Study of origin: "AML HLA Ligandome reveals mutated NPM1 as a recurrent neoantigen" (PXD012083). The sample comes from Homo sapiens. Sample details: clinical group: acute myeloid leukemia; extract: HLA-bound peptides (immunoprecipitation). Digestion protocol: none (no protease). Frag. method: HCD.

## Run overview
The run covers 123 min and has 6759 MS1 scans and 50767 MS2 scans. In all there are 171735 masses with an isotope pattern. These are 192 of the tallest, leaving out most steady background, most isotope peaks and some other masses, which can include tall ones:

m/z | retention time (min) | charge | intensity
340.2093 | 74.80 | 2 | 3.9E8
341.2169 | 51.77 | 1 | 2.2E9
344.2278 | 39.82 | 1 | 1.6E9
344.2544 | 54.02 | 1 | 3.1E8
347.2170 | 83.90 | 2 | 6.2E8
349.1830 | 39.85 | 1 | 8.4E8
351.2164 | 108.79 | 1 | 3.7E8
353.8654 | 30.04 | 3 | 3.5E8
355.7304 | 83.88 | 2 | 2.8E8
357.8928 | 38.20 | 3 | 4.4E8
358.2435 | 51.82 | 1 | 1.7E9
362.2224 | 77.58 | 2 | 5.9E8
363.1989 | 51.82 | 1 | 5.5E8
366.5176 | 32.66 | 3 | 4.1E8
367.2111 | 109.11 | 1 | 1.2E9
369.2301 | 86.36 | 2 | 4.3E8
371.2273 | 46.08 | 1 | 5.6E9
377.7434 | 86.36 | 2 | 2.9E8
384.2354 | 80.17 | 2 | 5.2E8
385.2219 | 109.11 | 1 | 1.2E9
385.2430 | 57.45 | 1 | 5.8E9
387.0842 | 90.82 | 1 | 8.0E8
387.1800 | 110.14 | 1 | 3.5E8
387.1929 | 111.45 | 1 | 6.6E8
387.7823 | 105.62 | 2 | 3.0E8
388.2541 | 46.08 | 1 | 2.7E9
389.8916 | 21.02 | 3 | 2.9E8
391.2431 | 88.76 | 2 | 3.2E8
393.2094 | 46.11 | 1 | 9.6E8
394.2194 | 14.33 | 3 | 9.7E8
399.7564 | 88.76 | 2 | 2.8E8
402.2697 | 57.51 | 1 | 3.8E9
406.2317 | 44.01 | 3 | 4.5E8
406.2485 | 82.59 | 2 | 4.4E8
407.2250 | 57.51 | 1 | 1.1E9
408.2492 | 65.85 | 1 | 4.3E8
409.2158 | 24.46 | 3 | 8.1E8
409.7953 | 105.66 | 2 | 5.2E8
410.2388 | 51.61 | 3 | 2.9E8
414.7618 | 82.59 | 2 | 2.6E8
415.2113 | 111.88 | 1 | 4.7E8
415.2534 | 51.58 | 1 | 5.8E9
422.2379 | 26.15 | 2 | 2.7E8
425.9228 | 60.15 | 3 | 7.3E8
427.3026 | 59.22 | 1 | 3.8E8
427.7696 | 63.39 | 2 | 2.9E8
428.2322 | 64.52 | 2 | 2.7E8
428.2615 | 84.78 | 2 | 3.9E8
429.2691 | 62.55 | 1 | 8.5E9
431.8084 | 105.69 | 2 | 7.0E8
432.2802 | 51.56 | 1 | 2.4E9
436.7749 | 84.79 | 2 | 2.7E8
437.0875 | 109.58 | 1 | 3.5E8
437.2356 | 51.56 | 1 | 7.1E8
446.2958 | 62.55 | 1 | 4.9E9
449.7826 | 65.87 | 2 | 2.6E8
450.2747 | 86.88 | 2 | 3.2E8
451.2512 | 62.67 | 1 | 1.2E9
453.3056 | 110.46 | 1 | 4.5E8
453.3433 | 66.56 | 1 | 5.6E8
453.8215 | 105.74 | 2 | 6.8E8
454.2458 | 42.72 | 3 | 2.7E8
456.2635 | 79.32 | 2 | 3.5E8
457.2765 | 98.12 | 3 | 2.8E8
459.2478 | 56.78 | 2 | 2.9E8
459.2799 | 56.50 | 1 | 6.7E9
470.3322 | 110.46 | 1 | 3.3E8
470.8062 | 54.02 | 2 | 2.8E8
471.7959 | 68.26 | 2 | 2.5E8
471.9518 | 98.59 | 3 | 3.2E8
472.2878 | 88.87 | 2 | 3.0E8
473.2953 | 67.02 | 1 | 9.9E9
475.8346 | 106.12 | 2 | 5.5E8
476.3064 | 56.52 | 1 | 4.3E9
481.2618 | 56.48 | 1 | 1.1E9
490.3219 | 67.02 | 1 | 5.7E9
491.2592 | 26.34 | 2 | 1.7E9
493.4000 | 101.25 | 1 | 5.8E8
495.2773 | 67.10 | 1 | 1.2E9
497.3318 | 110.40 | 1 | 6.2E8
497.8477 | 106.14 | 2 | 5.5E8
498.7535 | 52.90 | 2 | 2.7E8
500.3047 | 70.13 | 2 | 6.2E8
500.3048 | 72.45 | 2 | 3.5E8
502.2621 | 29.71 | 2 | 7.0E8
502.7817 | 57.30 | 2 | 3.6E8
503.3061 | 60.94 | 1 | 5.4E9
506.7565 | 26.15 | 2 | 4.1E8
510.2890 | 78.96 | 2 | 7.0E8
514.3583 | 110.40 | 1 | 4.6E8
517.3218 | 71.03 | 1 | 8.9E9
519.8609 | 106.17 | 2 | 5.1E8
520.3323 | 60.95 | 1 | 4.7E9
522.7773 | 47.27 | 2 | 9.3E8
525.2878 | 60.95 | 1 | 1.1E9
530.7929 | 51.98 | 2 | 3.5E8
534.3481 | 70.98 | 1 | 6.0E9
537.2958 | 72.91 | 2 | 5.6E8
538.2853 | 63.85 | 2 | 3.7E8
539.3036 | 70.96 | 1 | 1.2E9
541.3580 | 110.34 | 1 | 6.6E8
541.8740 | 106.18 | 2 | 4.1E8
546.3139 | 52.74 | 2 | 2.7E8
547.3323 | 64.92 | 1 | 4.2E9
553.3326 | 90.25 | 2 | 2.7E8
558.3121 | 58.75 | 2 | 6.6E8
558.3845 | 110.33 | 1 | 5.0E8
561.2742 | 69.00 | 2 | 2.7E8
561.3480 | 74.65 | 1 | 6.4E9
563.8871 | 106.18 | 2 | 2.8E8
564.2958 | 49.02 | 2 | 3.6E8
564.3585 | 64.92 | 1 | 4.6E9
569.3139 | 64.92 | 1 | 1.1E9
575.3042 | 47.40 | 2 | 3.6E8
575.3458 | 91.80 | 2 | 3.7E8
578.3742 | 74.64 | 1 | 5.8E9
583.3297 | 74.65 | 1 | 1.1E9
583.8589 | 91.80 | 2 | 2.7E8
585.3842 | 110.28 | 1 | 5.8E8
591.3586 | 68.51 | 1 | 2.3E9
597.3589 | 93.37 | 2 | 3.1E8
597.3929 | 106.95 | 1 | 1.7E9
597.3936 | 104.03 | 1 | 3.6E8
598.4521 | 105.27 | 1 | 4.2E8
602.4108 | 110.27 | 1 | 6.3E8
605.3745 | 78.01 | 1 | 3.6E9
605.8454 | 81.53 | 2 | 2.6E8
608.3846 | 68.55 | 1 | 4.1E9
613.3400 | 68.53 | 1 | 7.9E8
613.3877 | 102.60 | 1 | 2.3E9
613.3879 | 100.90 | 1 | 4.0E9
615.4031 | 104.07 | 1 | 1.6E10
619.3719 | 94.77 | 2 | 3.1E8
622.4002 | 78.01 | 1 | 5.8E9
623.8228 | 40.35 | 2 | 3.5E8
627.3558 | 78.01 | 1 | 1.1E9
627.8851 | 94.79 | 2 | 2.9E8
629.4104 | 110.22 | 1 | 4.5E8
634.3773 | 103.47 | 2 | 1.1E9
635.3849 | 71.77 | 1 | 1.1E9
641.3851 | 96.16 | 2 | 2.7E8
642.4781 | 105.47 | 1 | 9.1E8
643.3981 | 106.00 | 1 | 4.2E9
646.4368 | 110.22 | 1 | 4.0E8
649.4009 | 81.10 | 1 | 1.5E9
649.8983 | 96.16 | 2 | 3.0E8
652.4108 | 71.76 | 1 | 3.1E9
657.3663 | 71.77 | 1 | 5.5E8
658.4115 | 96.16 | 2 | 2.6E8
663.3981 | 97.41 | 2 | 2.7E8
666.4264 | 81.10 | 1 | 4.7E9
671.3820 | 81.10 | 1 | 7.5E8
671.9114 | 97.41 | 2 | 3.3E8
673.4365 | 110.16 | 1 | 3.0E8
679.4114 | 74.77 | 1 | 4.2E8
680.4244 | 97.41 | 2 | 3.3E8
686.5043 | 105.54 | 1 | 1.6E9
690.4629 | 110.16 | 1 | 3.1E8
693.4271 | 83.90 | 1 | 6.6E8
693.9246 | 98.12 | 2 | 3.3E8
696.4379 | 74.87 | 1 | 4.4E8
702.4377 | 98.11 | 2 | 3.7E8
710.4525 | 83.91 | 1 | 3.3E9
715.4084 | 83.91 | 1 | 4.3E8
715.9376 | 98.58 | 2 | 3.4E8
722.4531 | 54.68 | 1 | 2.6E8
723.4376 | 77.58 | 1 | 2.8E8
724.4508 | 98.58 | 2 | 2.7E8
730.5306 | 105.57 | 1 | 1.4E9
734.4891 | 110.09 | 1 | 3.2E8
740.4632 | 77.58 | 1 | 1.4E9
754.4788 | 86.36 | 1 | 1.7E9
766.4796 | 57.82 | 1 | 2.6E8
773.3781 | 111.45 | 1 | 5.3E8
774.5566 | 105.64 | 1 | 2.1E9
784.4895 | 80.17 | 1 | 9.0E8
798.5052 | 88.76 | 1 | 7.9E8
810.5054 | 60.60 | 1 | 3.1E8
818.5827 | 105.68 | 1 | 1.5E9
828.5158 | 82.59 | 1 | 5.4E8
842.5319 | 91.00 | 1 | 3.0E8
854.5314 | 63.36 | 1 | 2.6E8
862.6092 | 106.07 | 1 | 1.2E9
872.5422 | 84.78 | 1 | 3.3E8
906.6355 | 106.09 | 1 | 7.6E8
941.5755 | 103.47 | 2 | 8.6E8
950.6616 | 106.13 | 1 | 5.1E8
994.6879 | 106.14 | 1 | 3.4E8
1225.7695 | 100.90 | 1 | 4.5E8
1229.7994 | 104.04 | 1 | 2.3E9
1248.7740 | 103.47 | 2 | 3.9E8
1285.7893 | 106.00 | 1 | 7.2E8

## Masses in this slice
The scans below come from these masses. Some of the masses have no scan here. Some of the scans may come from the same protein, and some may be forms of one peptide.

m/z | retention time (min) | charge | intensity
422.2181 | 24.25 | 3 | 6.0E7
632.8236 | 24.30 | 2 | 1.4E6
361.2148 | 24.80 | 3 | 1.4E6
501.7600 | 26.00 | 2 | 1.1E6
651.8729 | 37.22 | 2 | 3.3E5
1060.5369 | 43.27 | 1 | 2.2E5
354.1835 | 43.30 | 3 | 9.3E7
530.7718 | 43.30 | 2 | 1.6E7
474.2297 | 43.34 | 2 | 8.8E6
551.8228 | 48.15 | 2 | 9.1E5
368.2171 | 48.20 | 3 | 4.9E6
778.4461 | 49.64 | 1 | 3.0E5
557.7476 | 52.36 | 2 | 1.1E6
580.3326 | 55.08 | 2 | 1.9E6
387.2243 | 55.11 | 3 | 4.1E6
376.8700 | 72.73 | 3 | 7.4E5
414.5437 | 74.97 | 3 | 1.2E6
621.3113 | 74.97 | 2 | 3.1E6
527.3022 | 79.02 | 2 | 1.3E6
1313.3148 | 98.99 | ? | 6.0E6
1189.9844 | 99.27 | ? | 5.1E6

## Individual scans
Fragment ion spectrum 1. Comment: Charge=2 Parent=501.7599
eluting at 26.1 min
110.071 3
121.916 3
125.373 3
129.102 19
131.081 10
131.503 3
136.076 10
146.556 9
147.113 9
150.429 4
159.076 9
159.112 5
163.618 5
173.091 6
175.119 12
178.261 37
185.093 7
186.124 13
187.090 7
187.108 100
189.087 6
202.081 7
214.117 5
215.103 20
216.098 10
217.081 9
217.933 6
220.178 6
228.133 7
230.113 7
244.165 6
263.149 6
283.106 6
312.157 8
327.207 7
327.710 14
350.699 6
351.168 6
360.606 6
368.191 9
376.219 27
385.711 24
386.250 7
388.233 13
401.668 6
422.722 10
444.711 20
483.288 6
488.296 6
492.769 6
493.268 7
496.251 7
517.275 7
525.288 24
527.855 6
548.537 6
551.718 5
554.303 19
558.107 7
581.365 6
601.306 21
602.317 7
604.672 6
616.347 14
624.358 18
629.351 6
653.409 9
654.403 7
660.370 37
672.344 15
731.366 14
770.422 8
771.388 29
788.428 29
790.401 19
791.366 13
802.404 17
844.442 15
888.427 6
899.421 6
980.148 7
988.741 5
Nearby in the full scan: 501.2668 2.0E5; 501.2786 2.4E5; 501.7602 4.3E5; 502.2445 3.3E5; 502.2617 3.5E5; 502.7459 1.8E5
Interpreted peaks: y1 175.119, y3 388.233, y4 525.288, y4^2 263.149, y5 624.358, y7 844.442, y7^2 422.722, b2 159.076, b3 216.098, a2 131.081, immonium H 110.071, immonium Y 136.076
ID: SAGYVHVNR, probability 90%
From: Bifunctional polynucleotide phosphatase/kinase (PNKP, Q96T60)

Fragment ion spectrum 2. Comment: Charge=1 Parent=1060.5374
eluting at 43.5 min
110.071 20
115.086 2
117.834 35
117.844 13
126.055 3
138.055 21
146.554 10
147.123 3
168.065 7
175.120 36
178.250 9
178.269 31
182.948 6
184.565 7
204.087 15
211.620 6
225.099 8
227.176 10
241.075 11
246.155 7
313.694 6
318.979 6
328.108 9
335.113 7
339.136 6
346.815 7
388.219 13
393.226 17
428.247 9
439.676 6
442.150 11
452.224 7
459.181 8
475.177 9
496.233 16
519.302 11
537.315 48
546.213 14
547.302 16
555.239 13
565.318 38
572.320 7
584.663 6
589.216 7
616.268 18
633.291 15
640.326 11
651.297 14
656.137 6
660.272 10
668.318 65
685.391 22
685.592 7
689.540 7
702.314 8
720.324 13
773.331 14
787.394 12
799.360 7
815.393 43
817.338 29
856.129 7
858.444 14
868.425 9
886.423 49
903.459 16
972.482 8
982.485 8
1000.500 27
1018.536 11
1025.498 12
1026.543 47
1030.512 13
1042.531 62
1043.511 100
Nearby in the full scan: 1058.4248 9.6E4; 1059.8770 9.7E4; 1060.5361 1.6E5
Interpreted peaks: y1 175.120, y2 246.155, y3 393.226, y4 496.233, y5 633.291, y6 720.324, b2 227.176, b4 428.247, b5 565.318, b6 668.318, b7 815.393, b8 886.423, y5-NH3 616.268, y6-H2O 702.314, y7-NH3 817.338, b5-H2O 547.302, b6-NH3 651.297, b8-H2O 868.425, a5 537.315, a6 640.326, a7 787.394, p-H2O 1042.531, p-NH3 1043.511, int SH 225.099, int HC 241.075, int SHC 328.108, int NSHC 442.150, int LNSH 452.224, int HCFA 459.181, int SHCF 475.177, immonium H 110.071
ID: ILNSHCFAR, probability 99%
From: Ornithine decarboxylase antizyme 1 (OAZ1, P54368)

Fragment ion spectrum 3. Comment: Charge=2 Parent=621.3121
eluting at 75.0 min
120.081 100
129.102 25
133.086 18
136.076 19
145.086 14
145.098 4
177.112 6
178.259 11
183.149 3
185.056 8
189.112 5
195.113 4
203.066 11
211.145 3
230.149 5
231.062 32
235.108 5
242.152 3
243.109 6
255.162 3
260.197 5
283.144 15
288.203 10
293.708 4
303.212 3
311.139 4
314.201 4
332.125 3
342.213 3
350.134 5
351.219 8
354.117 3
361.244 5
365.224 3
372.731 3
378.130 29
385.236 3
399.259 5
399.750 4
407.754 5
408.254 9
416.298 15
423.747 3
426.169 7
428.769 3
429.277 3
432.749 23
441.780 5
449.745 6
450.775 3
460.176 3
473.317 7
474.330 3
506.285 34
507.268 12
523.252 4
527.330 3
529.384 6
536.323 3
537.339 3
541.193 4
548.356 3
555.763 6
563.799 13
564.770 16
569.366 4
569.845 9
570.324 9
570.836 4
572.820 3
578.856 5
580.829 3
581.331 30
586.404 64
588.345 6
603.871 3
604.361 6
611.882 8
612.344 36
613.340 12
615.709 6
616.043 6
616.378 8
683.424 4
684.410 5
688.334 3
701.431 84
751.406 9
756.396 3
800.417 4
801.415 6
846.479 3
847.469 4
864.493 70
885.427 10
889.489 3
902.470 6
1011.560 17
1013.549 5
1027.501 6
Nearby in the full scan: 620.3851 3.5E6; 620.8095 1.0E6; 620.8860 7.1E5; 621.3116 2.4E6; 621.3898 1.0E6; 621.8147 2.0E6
Interpreted peaks: y2 288.203, y3 416.298, y4 529.384, y5 586.404, y5^2 293.708, y6 701.431, y6^2 351.219, y7 864.493, y7^2 432.749, y8 1011.560, y8^2 506.285, y9^2 563.799, b2 231.062, b3 378.130, b4 541.193, b9^2 555.763, y6-H2O 683.424, y6-NH3 684.410, y6-H2O^2 342.213, y7-H2O 846.479, y7-NH3 847.469, y7-H2O^2 423.747, a2 203.066, a3 350.134, int FY-CO 283.144, int FY 311.139, int DFY 426.169, immonium F 120.081, immonium Y 136.076
ID: DDFYDGIKRL, probability 99%
From: Cyclin-I (CCNI, Q14094)

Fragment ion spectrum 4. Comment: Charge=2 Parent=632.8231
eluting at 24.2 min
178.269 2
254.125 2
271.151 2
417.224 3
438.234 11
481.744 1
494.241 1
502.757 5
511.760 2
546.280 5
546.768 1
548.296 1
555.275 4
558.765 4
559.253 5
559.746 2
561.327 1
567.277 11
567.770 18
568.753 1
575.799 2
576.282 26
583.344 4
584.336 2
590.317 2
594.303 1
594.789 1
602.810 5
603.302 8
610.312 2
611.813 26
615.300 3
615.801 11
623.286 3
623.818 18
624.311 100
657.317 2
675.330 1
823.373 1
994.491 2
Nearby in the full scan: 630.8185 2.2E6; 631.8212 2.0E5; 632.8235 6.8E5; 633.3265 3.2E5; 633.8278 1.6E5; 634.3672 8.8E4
Interpreted peaks: y4 546.280, y5 675.330, y7 994.491, y8^2 575.799, b2 271.151, b4 590.317, b6^2 438.234, b7^2 502.757, b8^2 567.277, y5-H2O 657.317, b2-NH3 254.125, b7-NH3^2 494.241, b8-NH3^2 558.765, p-H2O^2 623.818, p-NH3^2 624.311
ID: NRYREREEL, probability 99%
From: Protein KRI1 homolog (KRI1, Q8N9T8)

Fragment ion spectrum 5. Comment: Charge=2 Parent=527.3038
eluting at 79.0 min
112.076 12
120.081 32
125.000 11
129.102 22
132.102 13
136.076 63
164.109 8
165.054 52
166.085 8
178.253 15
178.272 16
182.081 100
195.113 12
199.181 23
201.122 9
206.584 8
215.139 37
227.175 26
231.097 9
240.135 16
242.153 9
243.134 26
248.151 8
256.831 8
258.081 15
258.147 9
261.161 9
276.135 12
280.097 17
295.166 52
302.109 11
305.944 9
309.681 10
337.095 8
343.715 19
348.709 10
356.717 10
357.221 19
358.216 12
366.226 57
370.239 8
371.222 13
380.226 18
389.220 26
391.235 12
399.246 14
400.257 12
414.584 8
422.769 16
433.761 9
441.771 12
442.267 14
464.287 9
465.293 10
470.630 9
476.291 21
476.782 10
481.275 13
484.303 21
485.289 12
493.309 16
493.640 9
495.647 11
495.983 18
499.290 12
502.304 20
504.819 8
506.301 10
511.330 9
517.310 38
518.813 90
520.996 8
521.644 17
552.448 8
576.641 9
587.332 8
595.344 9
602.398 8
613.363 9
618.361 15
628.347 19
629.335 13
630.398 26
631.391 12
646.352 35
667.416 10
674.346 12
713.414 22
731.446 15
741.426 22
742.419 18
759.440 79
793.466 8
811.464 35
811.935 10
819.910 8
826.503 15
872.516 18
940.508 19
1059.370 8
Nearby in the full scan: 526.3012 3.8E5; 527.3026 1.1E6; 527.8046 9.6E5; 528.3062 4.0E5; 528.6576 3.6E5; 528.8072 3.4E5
Interpreted peaks: y1 182.081, y2 295.166, y6 811.464, y7 940.508, b2 243.134, b3 371.222, b4 499.290, b5 646.352, b6 759.440, b6^2 380.226, b7 872.516, b4-H2O 481.275, b5-H2O 628.347, b5-NH3 629.335, b6-H2O 741.426, b6-NH3 742.419, a2 215.139, a5 618.361, a6 731.446, int QFL 389.220, int QFLL 502.304, int KQFL 517.310, immonium F 120.081, immonium Y 136.076
ID: IEKQFLLY, probability 98%
From: Vacuole membrane protein 1 (VMP1, Q96GC9)

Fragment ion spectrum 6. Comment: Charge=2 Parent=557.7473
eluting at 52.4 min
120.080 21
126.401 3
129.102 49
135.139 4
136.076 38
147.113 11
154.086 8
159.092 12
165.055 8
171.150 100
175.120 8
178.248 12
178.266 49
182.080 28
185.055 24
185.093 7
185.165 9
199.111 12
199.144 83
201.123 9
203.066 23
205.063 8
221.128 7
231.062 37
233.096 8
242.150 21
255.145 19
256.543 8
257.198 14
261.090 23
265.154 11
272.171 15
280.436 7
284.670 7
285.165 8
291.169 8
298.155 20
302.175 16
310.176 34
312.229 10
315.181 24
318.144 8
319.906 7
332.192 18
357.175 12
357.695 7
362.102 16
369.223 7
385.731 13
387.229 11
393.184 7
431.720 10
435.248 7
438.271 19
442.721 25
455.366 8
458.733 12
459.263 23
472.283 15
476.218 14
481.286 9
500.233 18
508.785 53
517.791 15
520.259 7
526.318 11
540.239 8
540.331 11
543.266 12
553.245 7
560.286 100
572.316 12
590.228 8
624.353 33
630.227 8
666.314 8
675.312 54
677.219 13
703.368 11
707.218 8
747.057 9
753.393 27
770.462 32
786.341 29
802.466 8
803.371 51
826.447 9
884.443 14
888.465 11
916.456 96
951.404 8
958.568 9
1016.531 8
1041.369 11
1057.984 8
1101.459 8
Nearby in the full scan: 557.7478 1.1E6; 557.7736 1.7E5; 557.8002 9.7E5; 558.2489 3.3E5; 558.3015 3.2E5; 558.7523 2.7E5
Interpreted peaks: y1 182.080, y2 310.176, y3 438.271, y4 624.353, y5 753.393, y6 884.443, y6^2 442.721, y7^2 500.233, b2 231.062, b3 362.102, b5 677.219, a2 203.066, immonium Y 136.076, immonium W 159.092
ID: DDMEWKKY, probability 99%
From: Protein SGT1 homolog (SUGT1, Q9Y2Z0)
Probably co-isolated: VVIQDPMGQK (2+, m/z 557.80): y1 147.113, b2 199.144, b3 312.229, y3 332.192, y5 560.286, y6 675.312, y7 803.371, y8 916.456

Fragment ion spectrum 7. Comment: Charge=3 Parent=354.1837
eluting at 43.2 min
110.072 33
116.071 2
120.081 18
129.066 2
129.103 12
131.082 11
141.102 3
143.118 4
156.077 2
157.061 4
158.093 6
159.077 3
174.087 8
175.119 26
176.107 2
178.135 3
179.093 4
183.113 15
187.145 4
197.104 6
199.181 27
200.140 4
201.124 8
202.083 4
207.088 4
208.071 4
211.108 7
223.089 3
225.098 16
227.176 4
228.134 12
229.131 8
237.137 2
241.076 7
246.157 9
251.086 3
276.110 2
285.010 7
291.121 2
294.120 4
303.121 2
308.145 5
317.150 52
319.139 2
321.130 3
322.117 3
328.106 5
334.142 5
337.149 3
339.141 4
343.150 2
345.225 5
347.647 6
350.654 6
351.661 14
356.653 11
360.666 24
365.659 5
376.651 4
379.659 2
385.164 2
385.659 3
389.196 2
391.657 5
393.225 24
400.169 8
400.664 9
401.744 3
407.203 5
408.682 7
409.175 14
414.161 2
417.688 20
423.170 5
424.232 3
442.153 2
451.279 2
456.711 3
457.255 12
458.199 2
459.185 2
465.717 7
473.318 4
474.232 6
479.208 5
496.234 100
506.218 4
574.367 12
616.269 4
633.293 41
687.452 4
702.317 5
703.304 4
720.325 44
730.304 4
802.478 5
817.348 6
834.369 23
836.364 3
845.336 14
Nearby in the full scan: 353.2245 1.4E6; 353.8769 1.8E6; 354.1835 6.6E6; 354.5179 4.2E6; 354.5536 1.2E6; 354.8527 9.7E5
Same neutral mass as scan 2, in a different charge state and at about the same time. Recurring here: that scan's b2, y1, y2, y3, y4, y5 and y6.
Interpreted peaks: y1 175.119, y2 246.157, y3 393.225, y4 496.234, y5 633.293, y5^2 317.150, y6 720.325, y6^2 360.666, y7 834.369, y7^2 417.688, y8^2 474.232, b2 227.176, y1-NH3 158.093, y2-NH3 229.131, y4-NH3 479.208, y5-NH3 616.269, y6-H2O 702.317, y6-NH3 703.304, y6-H2O^2 351.661, y7-NH3 817.348, y7-H2O^2 408.682, y7-NH3^2 409.175, y8-NH3^2 465.717, a2 199.181, int NS-CO 174.087, int SH-CO 197.104, int LN-CO 200.140, int NS 202.083, int SH-H2O 207.088, int CF-CO 223.089, int SH 225.098, int LN 228.134, int HC 241.076, int CF 251.086, int NSH-H2O 321.130, int SHC 328.106, int NSH 339.141, int NSHC 442.153, int HCFA 459.185, immonium H 110.072, immonium F 120.081
ID: ILNSHCFAR, probability 99%
From: Ornithine decarboxylase antizyme 1 (OAZ1, P54368)

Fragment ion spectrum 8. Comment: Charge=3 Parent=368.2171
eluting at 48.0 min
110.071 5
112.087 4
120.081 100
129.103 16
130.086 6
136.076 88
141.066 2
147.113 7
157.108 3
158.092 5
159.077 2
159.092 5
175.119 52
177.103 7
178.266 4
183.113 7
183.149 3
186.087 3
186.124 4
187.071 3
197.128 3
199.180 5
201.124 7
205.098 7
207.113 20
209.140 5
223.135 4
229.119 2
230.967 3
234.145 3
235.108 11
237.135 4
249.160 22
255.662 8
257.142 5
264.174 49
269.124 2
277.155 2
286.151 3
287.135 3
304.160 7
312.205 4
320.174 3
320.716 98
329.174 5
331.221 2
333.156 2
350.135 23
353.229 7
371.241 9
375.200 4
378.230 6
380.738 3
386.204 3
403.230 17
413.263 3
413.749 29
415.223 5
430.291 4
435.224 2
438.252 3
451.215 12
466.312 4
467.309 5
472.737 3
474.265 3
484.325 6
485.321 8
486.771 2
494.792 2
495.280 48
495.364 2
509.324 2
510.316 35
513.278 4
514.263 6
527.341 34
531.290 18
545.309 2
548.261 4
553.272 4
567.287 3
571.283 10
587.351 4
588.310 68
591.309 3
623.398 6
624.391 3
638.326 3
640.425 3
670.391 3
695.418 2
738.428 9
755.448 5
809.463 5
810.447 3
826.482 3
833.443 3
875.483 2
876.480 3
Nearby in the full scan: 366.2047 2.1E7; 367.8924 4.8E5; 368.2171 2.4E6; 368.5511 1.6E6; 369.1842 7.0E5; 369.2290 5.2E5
Interpreted peaks: y1 175.119, y2 331.221, y3 430.291, y4 527.341, y4^2 264.174, y5 640.425, y5^2 320.716, y6 755.448, y6^2 378.230, y7 826.482, y7^2 413.749, y8^2 495.280, b2 277.155, y1-H2O 157.108, y1-NH3 158.092, y3-NH3 413.263, y4-NH3 510.316, y4-NH3^2 255.662, y5-NH3 623.398, y5-NH3^2 312.205, y6-NH3 738.428, y7-NH3 809.463, y8-NH3^2 486.771, a2 249.160, int AD-CO 159.077, int AD 187.071, int PV 197.128, int DI-CO 201.124, int YA-CO 207.113, int DI 229.119, int YA 235.108, int YAD 350.135, int PVR 353.229, int IPVR 466.312, immonium R-NH3 112.087, immonium Y 136.076
ID: IYADIPVRR, probability 99%
From: Nuclear prelamin A recognition factor (NARF, Q9UHQ1)

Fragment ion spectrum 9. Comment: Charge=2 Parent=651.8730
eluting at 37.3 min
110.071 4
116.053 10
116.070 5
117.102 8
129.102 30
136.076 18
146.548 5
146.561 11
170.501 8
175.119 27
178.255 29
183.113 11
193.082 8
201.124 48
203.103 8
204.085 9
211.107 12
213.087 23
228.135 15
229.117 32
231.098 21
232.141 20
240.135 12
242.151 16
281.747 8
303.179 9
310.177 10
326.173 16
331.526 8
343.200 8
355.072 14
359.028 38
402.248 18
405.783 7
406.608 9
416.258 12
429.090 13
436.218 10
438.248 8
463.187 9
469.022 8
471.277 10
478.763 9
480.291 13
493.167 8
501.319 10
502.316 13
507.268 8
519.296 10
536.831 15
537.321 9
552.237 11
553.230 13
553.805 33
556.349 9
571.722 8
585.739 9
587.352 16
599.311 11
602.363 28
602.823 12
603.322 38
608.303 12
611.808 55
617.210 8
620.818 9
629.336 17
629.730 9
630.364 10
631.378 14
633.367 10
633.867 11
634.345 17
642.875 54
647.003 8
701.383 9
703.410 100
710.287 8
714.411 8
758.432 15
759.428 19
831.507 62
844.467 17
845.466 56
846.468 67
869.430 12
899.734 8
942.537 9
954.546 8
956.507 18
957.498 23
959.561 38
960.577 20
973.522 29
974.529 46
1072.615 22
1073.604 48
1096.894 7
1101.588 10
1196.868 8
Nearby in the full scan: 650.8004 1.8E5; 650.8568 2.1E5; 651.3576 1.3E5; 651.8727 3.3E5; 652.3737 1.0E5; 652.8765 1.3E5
Interpreted peaks: y1 175.119, y2 303.179, y3 416.258, y5 602.363, y6 703.410, y7 831.507, y8 959.561, y8^2 480.291, y9^2 536.831, y10^2 587.352, b2 231.098, b6 701.383, y6-H2O^2 343.200, y8-NH3 942.537, y8-H2O^2 471.277, b2-H2O 213.087, b3-H2O 326.173, a2 203.103, p-H2O^2 642.875
ID: ETLQKTSVLQR, probability 99%
From: Probable ATP-dependent RNA helicase DHX34 (DHX34, Q14147)

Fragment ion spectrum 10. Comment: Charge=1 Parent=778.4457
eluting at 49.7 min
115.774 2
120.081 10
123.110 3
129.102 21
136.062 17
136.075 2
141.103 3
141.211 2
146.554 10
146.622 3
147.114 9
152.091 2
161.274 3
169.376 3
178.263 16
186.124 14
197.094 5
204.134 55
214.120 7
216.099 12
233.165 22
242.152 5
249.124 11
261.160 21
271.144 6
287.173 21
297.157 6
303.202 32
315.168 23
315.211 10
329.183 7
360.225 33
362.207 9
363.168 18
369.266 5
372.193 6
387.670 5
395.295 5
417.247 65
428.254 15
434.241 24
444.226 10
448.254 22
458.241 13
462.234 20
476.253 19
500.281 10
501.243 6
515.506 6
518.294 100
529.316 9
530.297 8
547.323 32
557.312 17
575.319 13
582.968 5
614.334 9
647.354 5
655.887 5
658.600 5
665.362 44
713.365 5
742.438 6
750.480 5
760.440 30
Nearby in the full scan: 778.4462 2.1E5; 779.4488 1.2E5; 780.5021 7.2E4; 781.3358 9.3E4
Interpreted peaks: y1 147.114, y2 204.134, y3 303.202, y4 360.225, y5 417.247, y6 518.294, y7 665.362, b2 261.160, b3 362.207, b5 476.253, b6 575.319, y1-H2O 129.102, y2-H2O 186.124, y6-H2O 500.281, y7-H2O 647.354, b5-H2O 458.241, b6-H2O 557.312, b7-H2O 614.334, a2 233.165, a5 448.254, a6 547.323, p-H2O 760.440, int GGV 214.120, int TGG 216.099, int FT 249.124, int TGGV 315.168, int FTGG 363.168, immonium F 120.081
ID: IFTGGVGK, probability 99%
From: Choline/ethanolaminephosphotransferase 1 (CEPT1, Q9Y6K0)

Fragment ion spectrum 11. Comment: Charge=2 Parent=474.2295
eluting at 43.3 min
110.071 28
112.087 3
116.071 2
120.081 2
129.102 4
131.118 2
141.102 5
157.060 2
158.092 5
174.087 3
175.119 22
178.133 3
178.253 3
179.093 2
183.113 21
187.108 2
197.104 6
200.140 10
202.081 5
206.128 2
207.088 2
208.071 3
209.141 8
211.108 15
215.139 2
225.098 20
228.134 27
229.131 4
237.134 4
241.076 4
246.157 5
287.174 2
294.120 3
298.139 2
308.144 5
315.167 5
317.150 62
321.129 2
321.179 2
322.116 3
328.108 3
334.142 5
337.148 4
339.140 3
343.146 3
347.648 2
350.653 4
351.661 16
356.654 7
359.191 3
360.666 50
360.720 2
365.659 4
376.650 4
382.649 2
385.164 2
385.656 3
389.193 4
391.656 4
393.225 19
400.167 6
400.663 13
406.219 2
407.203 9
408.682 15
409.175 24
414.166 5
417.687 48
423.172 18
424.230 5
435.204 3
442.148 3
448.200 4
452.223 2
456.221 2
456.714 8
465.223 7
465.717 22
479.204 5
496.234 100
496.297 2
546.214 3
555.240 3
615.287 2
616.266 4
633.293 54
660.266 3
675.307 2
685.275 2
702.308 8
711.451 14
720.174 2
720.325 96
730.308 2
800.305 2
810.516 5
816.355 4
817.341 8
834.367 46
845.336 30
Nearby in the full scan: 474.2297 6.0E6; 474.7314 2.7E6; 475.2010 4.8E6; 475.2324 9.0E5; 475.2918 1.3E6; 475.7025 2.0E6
Compared with scan 7, the neutral mass is about 113.08 Da lighter. Recurring here: scan 7's y3, y4, y5, y5^2, y6, y6^2, y7 and y7^2.
Interpreted peaks: y1 175.119, y2 246.157, y3 393.225, y4 496.234, y5 633.293, y5^2 317.150, y6 720.325, y6^2 360.666, y7 834.367, y7^2 417.687, b2 228.134, b3 315.167, b4 452.223, b5 555.240, b6 702.308, y1-NH3 158.092, y2-NH3 229.131, y4-NH3 479.204, y5-NH3 616.266, y7-H2O 816.355, y7-NH3 817.341, y7-H2O^2 408.682, y7-NH3^2 409.175, b2-NH3 211.108, b3-NH3 298.139, b4-NH3 435.204, b6-NH3 685.275, b6-NH3^2 343.146, a2 200.140, a3 287.174, a4 424.230, p-H2O^2 465.223, p-NH3^2 465.717, int NS-CO 174.087, int SH-CO 197.104, int NS 202.081, int SH-H2O 207.088, int SH 225.098, int HC 241.076, int NSH-H2O 321.129, int SHC 328.108, int NSH 339.140, int NSHC 442.148, immonium H 110.071, immonium R-NH3 112.087, immonium F 120.081
ID: LNSHCFAR, probability 99%
From: Ornithine decarboxylase antizyme 1 (OAZ1, P54368)

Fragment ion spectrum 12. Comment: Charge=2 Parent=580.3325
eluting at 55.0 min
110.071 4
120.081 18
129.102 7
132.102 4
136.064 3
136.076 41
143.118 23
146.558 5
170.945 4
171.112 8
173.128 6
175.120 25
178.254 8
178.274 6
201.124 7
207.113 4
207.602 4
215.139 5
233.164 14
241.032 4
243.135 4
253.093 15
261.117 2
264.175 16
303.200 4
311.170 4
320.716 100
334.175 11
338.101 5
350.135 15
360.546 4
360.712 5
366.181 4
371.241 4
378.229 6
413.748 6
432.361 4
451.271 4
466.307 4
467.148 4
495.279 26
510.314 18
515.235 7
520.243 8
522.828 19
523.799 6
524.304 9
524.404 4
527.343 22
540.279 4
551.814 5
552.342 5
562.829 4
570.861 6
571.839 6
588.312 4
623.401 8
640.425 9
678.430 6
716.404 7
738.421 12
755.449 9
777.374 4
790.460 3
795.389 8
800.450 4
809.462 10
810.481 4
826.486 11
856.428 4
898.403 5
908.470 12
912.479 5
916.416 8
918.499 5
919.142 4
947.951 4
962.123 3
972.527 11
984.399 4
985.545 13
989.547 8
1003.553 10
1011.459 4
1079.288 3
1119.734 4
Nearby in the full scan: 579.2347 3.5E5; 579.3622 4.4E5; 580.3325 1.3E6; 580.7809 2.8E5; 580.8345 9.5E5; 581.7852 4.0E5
Compared with scan 8, this peptide measures about 57.02 Da heavier. The peaks in common include that scan's y4, y5, y5^2, y6, y6^2, y7, y7^2 and y8^2. Shifted by that mass: scan 8's b2 to 334.175 (b3 here).
Interpreted peaks: y1 175.120, y4 527.343, y5 640.425, y5^2 320.716, y6 755.449, y6^2 378.229, y7 826.486, y7^2 413.748, y8 989.547, y8^2 495.279, y9^2 551.814, b2 171.112, b3 334.175, b5 520.243, b9 985.545, y4-NH3 510.314, y5-NH3 623.401, y6-NH3 738.421, y7-NH3 809.462, y8-NH3 972.527, a2 143.118, int YAD 350.135, immonium Y 136.076
ID: GIYADIPVRR, probability 99%
From: Nuclear prelamin A recognition factor (NARF, Q9UHQ1)

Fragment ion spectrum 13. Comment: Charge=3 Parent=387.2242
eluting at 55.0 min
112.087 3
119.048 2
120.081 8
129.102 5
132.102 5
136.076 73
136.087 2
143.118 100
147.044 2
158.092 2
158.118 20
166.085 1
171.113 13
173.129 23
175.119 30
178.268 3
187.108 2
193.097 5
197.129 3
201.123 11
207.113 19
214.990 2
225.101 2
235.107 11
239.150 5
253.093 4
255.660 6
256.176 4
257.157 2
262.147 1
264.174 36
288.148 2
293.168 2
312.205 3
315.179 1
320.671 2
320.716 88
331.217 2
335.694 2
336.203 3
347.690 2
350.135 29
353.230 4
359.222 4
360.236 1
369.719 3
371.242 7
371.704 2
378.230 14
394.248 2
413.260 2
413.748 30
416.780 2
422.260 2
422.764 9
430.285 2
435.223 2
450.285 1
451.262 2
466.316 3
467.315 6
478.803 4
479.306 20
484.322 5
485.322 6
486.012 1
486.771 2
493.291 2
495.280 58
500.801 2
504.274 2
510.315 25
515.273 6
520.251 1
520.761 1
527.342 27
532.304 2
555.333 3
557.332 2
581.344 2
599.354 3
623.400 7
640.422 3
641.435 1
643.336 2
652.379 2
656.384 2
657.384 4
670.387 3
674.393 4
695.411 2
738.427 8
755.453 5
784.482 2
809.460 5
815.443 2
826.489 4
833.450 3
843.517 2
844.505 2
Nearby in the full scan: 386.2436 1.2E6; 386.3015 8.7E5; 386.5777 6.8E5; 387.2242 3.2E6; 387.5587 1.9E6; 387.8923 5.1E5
Same neutral mass as scan 12, at another charge and at about the same time. The peaks in common include that scan's y4, y5, y5^2, y6, y6^2, y7, y7^2 and y8^2.
Interpreted peaks: y1 175.119, y2 331.217, y3 430.285, y4 527.342, y4^2 264.174, y5 640.422, y5^2 320.716, y6 755.453, y6^2 378.230, y7 826.489, y7^2 413.748, y8^2 495.280, b2 171.113, y1-NH3 158.092, y3-NH3 413.260, y4-NH3 510.315, y4-NH3^2 255.660, y5-NH3 623.400, y5-NH3^2 312.205, y6-NH3 738.427, y6-NH3^2 369.719, y7-NH3 809.460, y8-NH3^2 486.771, a2 143.118, int PV 197.129, int YA-CO 207.113, int YA 235.107, int VR 256.176, int YAD 350.135, int PVR 353.230, int IPVR 466.316, immonium R-NH3 112.087, immonium Y 136.076
ID: GIYADIPVRR, probability 99%
From: Nuclear prelamin A recognition factor (NARF, Q9UHQ1)

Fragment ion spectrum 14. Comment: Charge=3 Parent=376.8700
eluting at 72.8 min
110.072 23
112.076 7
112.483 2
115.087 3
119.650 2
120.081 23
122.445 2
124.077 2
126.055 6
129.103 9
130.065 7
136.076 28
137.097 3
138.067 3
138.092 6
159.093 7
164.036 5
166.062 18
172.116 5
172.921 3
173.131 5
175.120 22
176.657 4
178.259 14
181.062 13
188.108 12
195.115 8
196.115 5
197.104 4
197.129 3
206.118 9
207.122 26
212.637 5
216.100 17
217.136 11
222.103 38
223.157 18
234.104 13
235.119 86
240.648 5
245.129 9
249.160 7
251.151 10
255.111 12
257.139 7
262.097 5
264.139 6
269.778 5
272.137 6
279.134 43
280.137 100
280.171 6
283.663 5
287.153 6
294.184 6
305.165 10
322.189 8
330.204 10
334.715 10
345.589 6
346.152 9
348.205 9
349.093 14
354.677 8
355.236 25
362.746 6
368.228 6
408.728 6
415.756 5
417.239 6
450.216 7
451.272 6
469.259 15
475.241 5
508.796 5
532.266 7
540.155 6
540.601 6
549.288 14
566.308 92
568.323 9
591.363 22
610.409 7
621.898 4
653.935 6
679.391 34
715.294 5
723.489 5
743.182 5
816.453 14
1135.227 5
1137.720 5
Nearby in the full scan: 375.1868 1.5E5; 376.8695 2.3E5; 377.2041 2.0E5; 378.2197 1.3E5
Interpreted peaks: y1 175.120, y2 322.189, y3 469.259, y4 566.308, y4^2 283.663, y5 679.391, y6 816.453, y6^2 408.728, b2 216.100, b4 450.216, y2-NH3 305.165, y4-NH3 549.288, int PHL 348.205, immonium H 110.072, immonium F 120.081
ID: SQPHLPFFR, probability 99%
From: Dual specificity mitogen-activated protein kinase kinase 7 (MAP2K7, O14733)

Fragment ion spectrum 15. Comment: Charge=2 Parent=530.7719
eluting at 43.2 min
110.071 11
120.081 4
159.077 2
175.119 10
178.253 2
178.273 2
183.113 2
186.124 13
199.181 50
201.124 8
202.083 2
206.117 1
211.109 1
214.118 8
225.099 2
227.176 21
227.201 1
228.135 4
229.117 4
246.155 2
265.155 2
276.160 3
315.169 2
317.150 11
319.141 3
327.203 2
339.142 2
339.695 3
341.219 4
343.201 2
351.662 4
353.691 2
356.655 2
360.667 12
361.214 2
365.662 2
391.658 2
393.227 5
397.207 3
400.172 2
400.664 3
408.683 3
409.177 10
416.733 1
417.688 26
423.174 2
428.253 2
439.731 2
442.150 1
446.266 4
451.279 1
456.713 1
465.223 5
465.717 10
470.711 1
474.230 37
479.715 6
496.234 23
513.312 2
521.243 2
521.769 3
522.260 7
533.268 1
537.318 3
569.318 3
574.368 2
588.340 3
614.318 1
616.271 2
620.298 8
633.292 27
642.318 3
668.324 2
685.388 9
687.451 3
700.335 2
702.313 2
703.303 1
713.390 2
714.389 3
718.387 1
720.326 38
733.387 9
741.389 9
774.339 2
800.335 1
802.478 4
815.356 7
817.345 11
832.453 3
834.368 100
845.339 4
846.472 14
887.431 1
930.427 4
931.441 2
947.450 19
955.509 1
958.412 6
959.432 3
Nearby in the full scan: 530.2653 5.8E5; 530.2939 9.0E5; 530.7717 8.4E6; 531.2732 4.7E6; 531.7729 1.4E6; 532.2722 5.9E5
Same neutral mass as scan 7, in a different charge state and at about the same time. Recurring here: that scan's y4, y5, y5^2, y6, y6^2, y7, y7^2 and y8^2.
Interpreted peaks: y1 175.119, y2 246.155, y3 393.227, y4 496.234, y5 633.292, y5^2 317.150, y6 720.326, y6^2 360.667, y7 834.368, y7^2 417.688, y8 947.450, y8^2 474.230, b2 227.176, b3 341.219, b4 428.253, b6 668.324, y5-NH3 616.271, y6-H2O 702.313, y6-NH3 703.303, y6-H2O^2 351.662, y7-NH3 817.345, y7-H2O^2 408.683, y7-NH3^2 409.177, y8-NH3 930.427, y8-H2O^2 465.223, y8-NH3^2 465.717, a2 199.181, p-H2O^2 521.769, p-NH3^2 522.260, int NS 202.083, int SH 225.099, int LN 228.135, int LNS 315.169, int NSH 339.142, int NSHC 442.150, immonium H 110.071, immonium F 120.081
ID: ILNSHCFAR, probability 99%
From: Ornithine decarboxylase antizyme 1 (OAZ1, P54368)

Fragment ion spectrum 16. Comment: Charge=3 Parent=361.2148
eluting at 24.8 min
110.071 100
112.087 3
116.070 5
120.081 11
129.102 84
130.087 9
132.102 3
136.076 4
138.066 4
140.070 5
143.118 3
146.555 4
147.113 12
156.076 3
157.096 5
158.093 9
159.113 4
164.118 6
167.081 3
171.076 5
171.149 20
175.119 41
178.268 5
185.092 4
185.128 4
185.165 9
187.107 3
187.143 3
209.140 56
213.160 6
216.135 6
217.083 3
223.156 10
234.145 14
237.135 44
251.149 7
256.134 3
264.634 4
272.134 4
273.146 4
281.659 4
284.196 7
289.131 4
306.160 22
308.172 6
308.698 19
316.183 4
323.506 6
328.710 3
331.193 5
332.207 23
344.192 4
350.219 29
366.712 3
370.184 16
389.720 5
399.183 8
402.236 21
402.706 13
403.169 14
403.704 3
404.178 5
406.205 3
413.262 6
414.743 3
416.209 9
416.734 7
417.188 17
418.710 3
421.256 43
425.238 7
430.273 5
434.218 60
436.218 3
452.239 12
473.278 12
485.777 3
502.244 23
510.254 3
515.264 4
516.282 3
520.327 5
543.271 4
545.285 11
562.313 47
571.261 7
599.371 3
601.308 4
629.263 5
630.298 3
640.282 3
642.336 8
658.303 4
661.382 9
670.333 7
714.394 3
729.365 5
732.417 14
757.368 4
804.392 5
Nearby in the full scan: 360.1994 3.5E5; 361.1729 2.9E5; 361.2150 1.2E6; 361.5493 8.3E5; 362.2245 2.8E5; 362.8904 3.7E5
Interpreted peaks: y1 175.119, y2 306.160, y3 434.218, y4 562.313, y4^2 281.659, y5 661.382, y5^2 331.193, y6 732.417, y6^2 366.712, b2 237.135, b3 350.219, b4 421.256, b5 520.327, y1-NH3 158.093, y2-NH3 289.131, y3-H2O 416.209, y3-NH3 417.188, y4-NH3 545.285, y4-NH3^2 273.146, y7-NH3^2 414.743, b3-H2O 332.207, a2 209.140, int IA 185.128, int VI-CO 185.165, int VI 213.160, int VIA 284.196, immonium H 110.071, immonium R-NH3 112.087
ID: HVIAVKQMR, probability 99%
From: Dual specificity mitogen-activated protein kinase kinase 7 (MAP2K7, O14733)

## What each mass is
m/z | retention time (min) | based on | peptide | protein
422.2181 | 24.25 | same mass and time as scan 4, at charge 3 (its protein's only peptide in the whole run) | NRYREREEL | KRI1 (rests on one peptide)
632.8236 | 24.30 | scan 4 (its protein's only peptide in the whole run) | NRYREREEL | KRI1 (rests on one peptide)
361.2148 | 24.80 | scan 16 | HVIAVKQMR | MAP2K7
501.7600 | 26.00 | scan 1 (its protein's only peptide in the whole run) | SAGYVHVNR | PNKP (rests on one peptide)
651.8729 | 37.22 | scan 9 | ETLQKTSVLQR | DHX34
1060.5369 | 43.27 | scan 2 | ILNSHCFAR | OAZ1
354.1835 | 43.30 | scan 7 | ILNSHCFAR | OAZ1
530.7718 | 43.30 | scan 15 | ILNSHCFAR | OAZ1
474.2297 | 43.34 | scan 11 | LNSHCFAR | OAZ1
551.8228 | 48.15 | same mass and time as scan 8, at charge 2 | IYADIPVRR | NARF
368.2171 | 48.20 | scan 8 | IYADIPVRR | NARF
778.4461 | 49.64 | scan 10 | IFTGGVGK | CEPT1
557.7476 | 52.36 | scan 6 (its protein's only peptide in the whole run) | DDMEWKKY | SUGT1 (rests on one peptide)
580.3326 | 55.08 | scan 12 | GIYADIPVRR | NARF
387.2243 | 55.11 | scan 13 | GIYADIPVRR | NARF
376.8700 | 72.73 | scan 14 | SQPHLPFFR | MAP2K7
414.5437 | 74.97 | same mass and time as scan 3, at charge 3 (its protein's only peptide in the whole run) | DDFYDGIKRL | CCNI (rests on one peptide)
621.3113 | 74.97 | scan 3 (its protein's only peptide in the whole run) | DDFYDGIKRL | CCNI (rests on one peptide)
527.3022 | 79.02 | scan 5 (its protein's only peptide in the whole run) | IEKQFLLY | VMP1 (rests on one peptide)
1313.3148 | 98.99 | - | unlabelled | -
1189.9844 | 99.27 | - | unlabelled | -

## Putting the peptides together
- Scans 2, 7, 11 and 15: 2 peptides of Ornithine decarboxylase antizyme 1 (OAZ1, P54368). These scans cover residues 9-17 of its 228 residues.
- Scans 8, 12 and 13: 2 peptides of Nuclear prelamin A recognition factor (NARF, Q9UHQ1). These scans cover residues 402-411 of its 456 residues.
- Scans 14 and 16: 2 peptides of Dual specificity mitogen-activated protein kinase kinase 7 (MAP2K7, O14733). These scans cover residues 144-152 and 411-419 of its 419 residues.